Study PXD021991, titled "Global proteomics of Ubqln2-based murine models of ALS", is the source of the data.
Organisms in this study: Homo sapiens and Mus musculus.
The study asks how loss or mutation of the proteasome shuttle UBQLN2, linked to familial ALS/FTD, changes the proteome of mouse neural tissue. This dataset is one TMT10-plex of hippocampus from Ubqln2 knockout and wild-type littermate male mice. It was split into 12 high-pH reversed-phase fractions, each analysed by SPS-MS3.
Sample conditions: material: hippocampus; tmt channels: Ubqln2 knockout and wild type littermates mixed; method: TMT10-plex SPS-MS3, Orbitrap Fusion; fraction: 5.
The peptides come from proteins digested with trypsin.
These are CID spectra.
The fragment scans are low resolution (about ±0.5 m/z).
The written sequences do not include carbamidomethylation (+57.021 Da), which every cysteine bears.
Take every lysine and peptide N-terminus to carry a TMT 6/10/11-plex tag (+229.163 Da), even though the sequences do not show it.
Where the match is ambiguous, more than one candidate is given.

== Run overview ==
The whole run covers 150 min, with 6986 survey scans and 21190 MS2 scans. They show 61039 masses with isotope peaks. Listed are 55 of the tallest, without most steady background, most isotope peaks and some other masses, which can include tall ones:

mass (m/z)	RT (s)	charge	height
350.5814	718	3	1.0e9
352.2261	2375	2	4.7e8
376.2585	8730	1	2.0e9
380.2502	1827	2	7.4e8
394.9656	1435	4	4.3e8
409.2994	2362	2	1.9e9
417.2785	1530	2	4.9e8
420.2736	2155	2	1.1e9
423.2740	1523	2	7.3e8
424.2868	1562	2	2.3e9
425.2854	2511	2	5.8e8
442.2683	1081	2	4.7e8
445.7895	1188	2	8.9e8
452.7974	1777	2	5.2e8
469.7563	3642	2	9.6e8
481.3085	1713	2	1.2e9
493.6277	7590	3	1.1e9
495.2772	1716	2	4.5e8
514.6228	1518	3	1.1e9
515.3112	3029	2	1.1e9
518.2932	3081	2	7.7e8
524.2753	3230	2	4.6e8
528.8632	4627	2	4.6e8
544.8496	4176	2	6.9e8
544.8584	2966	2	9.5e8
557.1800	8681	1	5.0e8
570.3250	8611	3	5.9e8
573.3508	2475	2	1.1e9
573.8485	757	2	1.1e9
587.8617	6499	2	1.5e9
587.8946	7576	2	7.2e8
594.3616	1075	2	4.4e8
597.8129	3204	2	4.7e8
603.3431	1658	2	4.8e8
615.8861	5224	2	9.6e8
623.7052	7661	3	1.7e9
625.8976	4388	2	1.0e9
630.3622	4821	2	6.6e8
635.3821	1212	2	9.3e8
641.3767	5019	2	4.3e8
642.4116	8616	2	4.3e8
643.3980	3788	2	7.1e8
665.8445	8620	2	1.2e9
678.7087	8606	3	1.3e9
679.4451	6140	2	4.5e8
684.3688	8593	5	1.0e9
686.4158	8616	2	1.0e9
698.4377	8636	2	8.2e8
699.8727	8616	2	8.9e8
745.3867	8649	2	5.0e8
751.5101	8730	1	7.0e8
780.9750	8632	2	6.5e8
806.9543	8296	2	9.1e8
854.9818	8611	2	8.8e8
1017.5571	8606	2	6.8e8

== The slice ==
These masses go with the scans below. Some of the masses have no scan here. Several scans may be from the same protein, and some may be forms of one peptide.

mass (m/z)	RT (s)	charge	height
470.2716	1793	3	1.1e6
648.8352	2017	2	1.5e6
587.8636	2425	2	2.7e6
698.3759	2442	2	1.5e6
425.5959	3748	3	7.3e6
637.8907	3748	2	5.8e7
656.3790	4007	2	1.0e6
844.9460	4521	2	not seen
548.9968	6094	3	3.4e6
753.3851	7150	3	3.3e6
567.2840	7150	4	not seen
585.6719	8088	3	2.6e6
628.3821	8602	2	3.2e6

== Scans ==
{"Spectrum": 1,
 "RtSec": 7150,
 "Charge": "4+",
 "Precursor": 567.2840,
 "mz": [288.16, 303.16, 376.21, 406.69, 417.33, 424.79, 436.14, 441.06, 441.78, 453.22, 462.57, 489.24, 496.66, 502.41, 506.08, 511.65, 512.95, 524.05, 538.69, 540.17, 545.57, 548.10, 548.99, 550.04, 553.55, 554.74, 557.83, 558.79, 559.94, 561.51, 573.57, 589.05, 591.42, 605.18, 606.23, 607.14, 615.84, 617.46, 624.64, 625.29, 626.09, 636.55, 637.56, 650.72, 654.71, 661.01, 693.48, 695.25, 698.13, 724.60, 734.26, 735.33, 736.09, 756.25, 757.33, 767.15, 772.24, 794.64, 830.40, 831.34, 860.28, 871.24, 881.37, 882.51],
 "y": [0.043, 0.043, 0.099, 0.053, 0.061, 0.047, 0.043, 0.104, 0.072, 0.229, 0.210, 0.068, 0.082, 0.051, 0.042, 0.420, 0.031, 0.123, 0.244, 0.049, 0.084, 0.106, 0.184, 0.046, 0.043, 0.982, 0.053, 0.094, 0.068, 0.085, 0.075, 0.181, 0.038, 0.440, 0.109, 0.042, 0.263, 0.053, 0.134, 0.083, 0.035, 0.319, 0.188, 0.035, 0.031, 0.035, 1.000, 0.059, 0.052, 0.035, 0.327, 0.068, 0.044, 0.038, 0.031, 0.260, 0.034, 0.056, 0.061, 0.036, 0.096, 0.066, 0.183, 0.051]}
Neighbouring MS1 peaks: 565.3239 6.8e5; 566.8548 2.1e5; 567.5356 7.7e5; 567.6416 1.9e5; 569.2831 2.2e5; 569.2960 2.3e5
Annotation:
* 288.16 = y(2)
* 548.10 = y(4)
* 605.18 = y(5)
* 734.26 = y(6)
* 881.37 = y(7)
* 441.06 = y(7)++
* 554.74 = y(9)++
* 693.48 = b(10)++
* 767.15 = b(11)++
* 860.28 = b(13)++
* 453.22 = a(2)
* 636.55 = y(10)++ or b(9)++
* 606.23 = y(5) M+1
* 735.33 = y(6) M+1
* 882.51 = y(7) M+1
Best match: NHQSVAEYNIFEGMELR (confident)

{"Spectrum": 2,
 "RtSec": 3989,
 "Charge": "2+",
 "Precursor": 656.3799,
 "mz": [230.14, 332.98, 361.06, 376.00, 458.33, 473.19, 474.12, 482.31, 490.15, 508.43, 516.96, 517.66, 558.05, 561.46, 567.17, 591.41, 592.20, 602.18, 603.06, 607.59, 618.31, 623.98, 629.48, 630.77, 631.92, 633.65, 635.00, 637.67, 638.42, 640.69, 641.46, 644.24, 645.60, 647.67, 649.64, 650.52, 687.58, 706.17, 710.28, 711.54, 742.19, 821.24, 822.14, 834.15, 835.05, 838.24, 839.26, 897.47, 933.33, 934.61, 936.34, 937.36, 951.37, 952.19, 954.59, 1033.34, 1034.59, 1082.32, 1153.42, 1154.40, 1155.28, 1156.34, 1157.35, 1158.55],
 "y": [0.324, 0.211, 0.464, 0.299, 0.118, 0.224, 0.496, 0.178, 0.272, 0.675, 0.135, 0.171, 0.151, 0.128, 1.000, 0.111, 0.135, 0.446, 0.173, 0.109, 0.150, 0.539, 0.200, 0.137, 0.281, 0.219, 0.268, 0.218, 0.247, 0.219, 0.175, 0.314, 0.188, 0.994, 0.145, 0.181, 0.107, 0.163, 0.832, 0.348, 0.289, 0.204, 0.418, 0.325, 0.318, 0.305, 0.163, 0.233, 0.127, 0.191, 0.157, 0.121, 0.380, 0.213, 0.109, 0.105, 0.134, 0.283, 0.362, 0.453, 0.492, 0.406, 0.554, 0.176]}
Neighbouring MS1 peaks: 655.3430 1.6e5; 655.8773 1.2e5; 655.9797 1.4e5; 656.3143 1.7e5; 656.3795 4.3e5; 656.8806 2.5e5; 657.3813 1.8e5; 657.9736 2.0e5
Annotation:
* 376.00 = y(1)
* 490.15 = y(2)
* 710.28 = y(4)
* 838.24 = y(5)
* 951.37 = y(6)
* 361.06 = b(1)
* 474.12 = b(2)
* 602.18 = b(3)
* 822.14 = b(5)
* 936.34 = b(6)
* 821.24 = y(5)-NH3
* 332.98 = a(1)
* 647.67 = precursor-H2O++
* 603.06 = b(3) M+1
* 839.26 = y(5) M+1
* 937.36 = b(6) M+1
* 952.19 = y(6) M+1
Best match: MLQGYNK (fairly confident)

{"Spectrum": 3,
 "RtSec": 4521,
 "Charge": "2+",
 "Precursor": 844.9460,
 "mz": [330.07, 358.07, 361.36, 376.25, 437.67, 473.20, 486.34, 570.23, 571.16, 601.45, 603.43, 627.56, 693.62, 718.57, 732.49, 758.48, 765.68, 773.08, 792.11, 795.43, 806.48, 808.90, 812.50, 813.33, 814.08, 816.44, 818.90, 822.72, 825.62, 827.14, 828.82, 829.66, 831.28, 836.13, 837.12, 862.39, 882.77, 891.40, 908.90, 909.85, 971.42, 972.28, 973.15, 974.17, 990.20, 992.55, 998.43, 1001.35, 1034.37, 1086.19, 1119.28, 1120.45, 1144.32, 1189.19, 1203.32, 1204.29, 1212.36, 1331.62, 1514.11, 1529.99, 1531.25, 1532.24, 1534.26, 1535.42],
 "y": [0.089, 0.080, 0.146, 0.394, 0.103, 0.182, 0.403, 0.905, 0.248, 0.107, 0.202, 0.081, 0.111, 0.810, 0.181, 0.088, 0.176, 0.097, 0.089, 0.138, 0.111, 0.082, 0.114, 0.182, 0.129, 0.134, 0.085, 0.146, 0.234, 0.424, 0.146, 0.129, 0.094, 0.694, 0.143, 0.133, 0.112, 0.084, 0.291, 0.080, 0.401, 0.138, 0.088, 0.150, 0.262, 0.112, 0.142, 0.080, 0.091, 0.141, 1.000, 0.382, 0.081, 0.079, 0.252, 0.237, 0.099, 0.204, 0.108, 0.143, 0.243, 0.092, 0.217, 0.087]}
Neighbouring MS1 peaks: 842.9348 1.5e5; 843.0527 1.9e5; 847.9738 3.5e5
Annotation:
* 376.25 = y(1)
* 473.20 = y(2)
* 570.23 = y(3)
* 361.36 = b(1)
* 603.43 = b(3)
* 732.49 = b(4)
* 990.20 = b(6)
* 1119.28 = b(7)
* 358.07 = y(1)-H2O
* 836.13 = precursor-H2O++
* 571.16 = y(3) M+1
* 1120.45 = b(7) M+1
Best match: MLEEEEEPPK (confident)

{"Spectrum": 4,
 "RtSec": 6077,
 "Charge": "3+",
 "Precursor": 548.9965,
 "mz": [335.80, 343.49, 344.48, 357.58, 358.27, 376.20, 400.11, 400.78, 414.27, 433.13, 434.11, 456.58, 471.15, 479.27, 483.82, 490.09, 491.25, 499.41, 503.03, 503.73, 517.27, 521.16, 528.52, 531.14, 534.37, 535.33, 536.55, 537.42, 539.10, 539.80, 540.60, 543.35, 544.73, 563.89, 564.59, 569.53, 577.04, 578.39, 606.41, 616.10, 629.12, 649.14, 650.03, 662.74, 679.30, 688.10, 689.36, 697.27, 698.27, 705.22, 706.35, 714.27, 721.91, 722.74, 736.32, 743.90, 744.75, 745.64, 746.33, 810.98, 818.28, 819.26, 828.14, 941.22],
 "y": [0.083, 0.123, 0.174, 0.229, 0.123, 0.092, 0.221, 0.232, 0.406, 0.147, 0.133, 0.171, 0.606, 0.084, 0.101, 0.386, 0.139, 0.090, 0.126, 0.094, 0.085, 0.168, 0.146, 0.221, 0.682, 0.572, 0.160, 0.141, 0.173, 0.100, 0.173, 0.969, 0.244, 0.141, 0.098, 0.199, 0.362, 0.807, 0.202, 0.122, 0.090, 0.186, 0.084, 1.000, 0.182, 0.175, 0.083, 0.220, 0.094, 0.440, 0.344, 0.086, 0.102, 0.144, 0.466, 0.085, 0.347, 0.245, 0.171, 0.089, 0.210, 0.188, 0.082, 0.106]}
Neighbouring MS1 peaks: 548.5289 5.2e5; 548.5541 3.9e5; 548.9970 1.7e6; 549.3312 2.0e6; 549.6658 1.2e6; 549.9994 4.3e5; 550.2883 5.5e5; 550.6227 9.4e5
Annotation:
* 490.09 = y(4)
* 577.04 = y(5)
* 705.22 = y(6)
* 818.28 = y(7)
* 714.27 = b(4)
* 414.27 = b(5)++
* 471.15 = b(6)++
* 578.39 = b(8)++
* 662.74 = b(10)++
* 736.32 = b(11)++
* 697.27 = b(4)-NH3
* 491.25 = y(4) M+1
* 698.27 = b(4)-NH3 M+1
Best match: RVTQILQSPAFR (confident)

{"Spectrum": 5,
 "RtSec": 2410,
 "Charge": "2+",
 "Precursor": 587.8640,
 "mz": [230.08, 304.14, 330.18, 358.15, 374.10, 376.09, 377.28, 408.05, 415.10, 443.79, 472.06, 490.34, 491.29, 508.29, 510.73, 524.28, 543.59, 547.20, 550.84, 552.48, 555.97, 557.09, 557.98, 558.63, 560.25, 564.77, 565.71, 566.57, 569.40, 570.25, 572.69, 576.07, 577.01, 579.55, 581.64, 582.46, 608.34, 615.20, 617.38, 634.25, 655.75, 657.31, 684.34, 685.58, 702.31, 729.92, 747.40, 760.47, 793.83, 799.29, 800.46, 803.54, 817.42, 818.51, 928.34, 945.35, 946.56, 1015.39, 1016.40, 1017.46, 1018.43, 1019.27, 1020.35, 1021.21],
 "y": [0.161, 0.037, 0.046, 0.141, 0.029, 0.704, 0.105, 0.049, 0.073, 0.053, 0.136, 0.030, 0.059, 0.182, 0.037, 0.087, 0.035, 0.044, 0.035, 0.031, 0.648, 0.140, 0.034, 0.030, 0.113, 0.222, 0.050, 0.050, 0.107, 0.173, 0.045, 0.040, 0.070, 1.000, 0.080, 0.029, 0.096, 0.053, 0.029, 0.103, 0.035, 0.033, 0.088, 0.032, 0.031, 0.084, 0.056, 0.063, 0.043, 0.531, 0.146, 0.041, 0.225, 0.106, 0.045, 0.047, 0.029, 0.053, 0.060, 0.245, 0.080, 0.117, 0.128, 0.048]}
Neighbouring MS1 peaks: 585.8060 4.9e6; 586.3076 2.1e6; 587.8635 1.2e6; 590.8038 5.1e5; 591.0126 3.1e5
Annotation:
* 376.09 = y(1)
* 491.29 = y(2)
* 760.47 = y(5)
* 817.42 = y(6)
* 358.15 = b(1)
* 415.10 = b(2)
* 472.06 = b(3)
* 684.34 = b(5)
* 799.29 = b(6)
* 330.18 = a(1)
* 579.55 = precursor-NH3++
* 377.28 = y(1) M+1
* 800.46 = b(6) M+1
* 818.51 = y(6) M+1
Best match: QGGIVDK (leaning)

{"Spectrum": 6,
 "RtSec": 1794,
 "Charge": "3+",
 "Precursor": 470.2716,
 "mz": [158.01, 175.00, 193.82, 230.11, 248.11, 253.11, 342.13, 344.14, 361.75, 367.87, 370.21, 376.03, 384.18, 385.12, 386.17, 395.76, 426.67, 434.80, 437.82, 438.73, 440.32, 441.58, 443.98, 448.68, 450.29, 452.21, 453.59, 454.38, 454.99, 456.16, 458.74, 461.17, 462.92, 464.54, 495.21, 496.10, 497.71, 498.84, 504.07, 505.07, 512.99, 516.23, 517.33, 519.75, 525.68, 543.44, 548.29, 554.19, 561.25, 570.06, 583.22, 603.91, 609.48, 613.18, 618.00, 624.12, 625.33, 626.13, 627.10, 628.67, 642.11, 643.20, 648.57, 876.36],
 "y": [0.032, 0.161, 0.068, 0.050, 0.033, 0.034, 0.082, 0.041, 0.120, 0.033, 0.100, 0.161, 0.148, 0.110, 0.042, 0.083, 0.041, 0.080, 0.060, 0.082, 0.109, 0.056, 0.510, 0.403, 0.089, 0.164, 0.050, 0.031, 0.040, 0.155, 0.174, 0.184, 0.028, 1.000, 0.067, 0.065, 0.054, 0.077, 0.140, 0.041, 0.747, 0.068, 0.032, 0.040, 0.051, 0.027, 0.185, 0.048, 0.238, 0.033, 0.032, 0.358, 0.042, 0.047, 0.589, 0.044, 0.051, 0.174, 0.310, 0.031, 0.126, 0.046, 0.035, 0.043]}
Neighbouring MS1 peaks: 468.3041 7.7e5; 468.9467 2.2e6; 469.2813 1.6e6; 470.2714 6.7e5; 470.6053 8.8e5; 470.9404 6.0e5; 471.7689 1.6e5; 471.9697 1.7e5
Annotation:
* 175.00 = y(1)
* 642.11 = y(5)
* 876.36 = y(7)
* 438.73 = y(7)++
* 384.18 = b(4)++
* 448.68 = b(5)++
* 561.25 = b(7)++
* 618.00 = b(8)++
* 516.23 = b(2)-NH3
* 613.18 = b(3)-NH3
* 342.13 = b(6)+++ or y(8)+++
* 512.99 = b(6)++ or y(4)
* 464.54 = precursor-H2O+++
* 643.20 = y(5) M+1
Best match: RFPHEQPLR (confident)

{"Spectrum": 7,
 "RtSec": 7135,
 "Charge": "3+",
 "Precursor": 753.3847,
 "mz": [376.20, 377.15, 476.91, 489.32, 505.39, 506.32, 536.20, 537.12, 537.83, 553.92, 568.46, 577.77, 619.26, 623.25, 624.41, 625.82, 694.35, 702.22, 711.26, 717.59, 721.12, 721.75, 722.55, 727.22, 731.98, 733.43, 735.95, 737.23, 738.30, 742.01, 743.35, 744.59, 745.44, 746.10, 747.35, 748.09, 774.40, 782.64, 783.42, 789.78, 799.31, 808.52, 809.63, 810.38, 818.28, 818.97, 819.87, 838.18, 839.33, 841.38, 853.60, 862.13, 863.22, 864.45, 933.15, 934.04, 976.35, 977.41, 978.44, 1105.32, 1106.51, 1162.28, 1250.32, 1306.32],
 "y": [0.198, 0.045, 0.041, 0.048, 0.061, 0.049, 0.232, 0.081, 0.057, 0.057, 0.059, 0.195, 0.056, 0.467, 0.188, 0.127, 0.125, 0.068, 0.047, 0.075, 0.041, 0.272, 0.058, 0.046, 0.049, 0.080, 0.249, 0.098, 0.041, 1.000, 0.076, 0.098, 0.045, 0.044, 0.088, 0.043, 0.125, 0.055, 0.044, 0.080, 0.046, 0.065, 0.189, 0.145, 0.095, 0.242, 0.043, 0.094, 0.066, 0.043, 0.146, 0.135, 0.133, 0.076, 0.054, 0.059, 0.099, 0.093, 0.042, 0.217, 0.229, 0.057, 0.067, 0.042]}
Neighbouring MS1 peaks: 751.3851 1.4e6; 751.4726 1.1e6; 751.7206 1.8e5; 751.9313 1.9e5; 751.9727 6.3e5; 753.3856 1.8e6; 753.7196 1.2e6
Annotation:
* 376.20 = y(1)
* 536.20 = y(2)
* 623.25 = y(3)
* 694.35 = y(4)
* 838.18 = y(6)
* 505.39 = y(8)++
* 577.77 = y(10)++
* 619.26 = b(3)
* 976.35 = b(6)
* 1105.32 = b(7)
* 625.82 = b(9)++
* 818.28 = b(14)++
* 862.13 = b(15)++
* 747.35 = precursor-H2O+++
* 377.15 = y(1) M+1
* 537.12 = y(2) M+1
* 624.41 = y(3) M+1
* 839.33 = y(6) M+1
Best match: LYLDELEGSGNSGASCK (confident)

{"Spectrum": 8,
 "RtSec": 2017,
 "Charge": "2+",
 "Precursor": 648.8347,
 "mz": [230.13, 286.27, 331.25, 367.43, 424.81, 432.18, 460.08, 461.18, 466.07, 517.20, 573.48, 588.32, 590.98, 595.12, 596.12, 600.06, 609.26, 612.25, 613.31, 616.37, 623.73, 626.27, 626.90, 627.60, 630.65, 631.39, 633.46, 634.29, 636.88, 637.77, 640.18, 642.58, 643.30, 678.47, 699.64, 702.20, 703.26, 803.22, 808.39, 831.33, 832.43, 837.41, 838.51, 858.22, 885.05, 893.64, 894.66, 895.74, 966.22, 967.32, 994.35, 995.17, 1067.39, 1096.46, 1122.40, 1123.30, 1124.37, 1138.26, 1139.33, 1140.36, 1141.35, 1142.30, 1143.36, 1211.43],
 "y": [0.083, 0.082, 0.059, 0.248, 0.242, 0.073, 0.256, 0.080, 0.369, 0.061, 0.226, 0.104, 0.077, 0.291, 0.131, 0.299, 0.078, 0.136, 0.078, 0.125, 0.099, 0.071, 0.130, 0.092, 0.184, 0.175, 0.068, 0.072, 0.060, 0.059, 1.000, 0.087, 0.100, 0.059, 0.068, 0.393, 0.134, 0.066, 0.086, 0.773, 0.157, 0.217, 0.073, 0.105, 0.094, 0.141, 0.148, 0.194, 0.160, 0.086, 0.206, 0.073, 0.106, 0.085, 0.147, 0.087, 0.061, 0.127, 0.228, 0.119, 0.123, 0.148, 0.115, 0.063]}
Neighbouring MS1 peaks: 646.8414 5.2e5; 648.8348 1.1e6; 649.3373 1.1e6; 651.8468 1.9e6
Annotation:
* 466.07 = y(3)
* 595.12 = y(4)
* 837.41 = y(6)
* 966.22 = y(7)
* 331.25 = b(1)
* 460.08 = b(2)
* 702.20 = b(4)
* 831.33 = b(5)
* 994.35 = b(6)
* 1122.40 = b(7)
* 432.18 = a(2)
* 803.22 = a(5)
* 640.18 = precursor-H2O++
* 461.18 = b(2) M+1
* 596.12 = y(4) M+1
* 703.26 = b(4) M+1
* 832.43 = b(5) M+1
* 838.51 = y(6) M+1
* 967.32 = y(7) M+1
* 995.17 = b(6) M+1
* 1123.30 = b(7) M+1
Best match: TELEEYQR (confident)

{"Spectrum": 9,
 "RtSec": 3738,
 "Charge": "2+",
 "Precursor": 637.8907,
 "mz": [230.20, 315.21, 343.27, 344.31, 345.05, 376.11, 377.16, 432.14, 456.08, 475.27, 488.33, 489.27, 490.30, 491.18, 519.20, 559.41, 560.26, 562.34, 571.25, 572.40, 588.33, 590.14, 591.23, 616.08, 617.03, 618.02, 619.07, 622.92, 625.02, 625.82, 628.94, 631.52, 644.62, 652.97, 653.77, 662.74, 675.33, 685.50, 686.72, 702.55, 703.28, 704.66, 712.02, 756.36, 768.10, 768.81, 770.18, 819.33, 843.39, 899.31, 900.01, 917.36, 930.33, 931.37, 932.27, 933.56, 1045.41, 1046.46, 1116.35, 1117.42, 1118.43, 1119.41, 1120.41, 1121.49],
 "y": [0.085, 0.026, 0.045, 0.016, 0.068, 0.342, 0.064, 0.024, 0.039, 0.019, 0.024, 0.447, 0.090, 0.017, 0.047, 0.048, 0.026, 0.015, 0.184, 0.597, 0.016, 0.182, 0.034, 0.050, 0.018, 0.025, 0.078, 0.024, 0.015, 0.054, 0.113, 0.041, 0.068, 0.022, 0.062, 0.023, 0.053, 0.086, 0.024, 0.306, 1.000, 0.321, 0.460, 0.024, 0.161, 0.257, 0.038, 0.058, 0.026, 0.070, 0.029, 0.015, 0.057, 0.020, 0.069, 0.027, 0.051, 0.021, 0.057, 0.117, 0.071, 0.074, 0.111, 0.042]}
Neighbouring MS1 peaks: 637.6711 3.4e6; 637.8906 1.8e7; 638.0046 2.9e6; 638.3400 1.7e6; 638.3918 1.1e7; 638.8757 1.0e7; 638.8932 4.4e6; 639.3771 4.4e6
Annotation:
* 376.11 = y(1)
* 475.27 = y(2)
* 572.40 = y(3)
* 685.50 = y(4)
* 756.36 = y(5)
* 843.39 = y(6)
* 345.05 = b(1)
* 432.14 = b(2)
* 519.20 = b(3)
* 590.14 = b(4)
* 703.28 = b(5)
* 899.31 = b(7)
* 628.94 = precursor-H2O++
* 377.16 = y(1) M+1
* 591.23 = b(4) M+1
Best match: DSSALPVK (confident)

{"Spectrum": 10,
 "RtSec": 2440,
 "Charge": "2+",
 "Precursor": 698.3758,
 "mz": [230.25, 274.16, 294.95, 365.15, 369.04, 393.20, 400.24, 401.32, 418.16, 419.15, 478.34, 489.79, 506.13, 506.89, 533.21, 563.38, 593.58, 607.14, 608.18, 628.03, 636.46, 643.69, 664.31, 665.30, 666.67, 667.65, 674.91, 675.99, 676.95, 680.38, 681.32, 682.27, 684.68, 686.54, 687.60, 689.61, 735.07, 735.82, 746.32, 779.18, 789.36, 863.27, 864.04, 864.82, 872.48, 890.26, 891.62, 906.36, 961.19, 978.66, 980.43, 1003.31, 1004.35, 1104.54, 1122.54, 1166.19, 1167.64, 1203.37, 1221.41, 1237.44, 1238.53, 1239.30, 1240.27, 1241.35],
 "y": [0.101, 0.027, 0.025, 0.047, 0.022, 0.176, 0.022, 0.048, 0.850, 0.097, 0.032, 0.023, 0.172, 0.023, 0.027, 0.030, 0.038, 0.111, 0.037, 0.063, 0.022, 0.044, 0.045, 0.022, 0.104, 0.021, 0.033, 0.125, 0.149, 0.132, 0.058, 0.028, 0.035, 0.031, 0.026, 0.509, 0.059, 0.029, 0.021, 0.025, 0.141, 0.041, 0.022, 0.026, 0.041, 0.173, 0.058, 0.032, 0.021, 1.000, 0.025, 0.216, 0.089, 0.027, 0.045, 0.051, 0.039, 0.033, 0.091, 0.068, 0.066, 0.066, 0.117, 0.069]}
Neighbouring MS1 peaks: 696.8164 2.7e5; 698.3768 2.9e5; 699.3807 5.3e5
Annotation:
* 274.16 = y(2)
* 418.16 = y(4)
* 533.21 = y(5)
* 789.36 = y(8)
* 890.26 = y(9)
* 1003.31 = y(10)
* 393.20 = b(1)
* 506.13 = b(2)
* 607.14 = b(3)
* 664.31 = b(4)
* 863.27 = b(6)
* 978.66 = b(7)
* 1122.54 = b(9)
* 1221.41 = b(10)
* 961.19 = b(7)-NH3
* 1104.54 = b(9)-H2O
* 1203.37 = b(10)-H2O
* 365.15 = a(1)
* 689.61 = precursor-H2O++
* 419.15 = y(4) M+1
* 608.18 = b(3) M+1
* 665.30 = b(4) M+1
* 1004.35 = y(10) M+1
Best match: YLTGAQDGSVR (confident)

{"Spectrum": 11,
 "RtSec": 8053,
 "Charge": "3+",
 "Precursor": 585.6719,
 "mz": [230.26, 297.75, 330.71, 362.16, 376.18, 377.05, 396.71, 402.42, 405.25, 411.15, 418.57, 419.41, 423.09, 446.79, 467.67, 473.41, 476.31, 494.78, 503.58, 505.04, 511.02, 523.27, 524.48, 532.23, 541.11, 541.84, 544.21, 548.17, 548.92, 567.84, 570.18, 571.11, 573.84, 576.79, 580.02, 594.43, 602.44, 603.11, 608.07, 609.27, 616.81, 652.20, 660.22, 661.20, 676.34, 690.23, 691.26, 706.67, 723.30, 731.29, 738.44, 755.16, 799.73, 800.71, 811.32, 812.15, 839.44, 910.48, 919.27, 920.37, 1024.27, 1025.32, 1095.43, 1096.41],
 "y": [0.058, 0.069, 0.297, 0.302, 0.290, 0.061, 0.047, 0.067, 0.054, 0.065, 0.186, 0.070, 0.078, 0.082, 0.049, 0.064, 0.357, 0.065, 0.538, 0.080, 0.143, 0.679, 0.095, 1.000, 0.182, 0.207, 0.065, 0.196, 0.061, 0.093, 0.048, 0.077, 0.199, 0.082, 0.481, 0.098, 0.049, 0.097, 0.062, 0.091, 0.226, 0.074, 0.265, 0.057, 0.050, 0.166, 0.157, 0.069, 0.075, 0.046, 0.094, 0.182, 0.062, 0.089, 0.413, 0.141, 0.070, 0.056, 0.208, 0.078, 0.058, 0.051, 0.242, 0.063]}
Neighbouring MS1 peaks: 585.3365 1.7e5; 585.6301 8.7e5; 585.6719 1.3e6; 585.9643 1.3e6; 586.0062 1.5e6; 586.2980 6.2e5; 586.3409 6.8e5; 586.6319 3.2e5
Annotation:
* 376.18 = y(1)
* 523.27 = y(2)
* 660.22 = y(3)
* 330.71 = y(3)++
* 731.29 = y(4)
* 423.09 = y(5)++
* 706.67 = y(10)++
* 738.44 = b(4)
* 839.44 = b(5)
* 910.48 = b(6)
* 1024.27 = b(7)
* 1095.43 = b(8)
* 548.17 = b(8)++
* 616.81 = b(9)++
* 690.23 = b(10)++
* 411.15 = b(5)-H2O++
* 446.79 = b(6)-H2O++
* 503.58 = b(7)-H2O++
* 609.27 = a(3)
* 377.05 = y(1) M+1
* 661.20 = y(3) M+1
* 1096.41 = b(8) M+1
Best match: LFFTTANAHFK (confident)

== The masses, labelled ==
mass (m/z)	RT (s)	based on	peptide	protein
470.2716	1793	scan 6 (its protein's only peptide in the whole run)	RFPHEQPLR	Mrpl38 (rests on one peptide)
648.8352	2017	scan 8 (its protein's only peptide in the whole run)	TELEEYQR	Grin3a (rests on one peptide)
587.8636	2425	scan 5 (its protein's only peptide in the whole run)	QGGIVDK (uncertain)	Magi2, if the peptide is right (rests on one peptide)
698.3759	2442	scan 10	YLTGAQDGSVR	Dmxl2 (or a close relative)
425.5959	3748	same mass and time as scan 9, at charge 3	DSSALPVK	Dmxl2
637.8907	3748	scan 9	DSSALPVK	Dmxl2
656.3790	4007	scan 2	MLQGYNK	Gopc
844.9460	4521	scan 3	MLEEEEEPPK	Hnmt
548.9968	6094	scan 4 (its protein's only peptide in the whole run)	RVTQILQSPAFR	Add3 (rests on one peptide)
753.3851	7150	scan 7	LYLDELEGSGNSGASCK	Gopc
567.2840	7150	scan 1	NHQSVAEYNIFEGMELR	Dpysl3
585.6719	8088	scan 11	LFFTTANAHFK	Dmxl2
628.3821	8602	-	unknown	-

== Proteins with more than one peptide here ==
- Scans 2 and 7: 2 peptides of Golgi-associated PDZ and coiled-coil motif-containing protein (Gopc, Q8BH60). These scans cover residues 394-410 and 418-424 of its 463 residues.
- Scans 9, 10 and 11: 3 peptides of DmX-like protein 2 (Dmxl2, Q8BPN8). These scans cover residues 1883-1893, 2601-2608 and 2774-2784 of its 3032 residues. 1 of the peptides could also come from a close relative.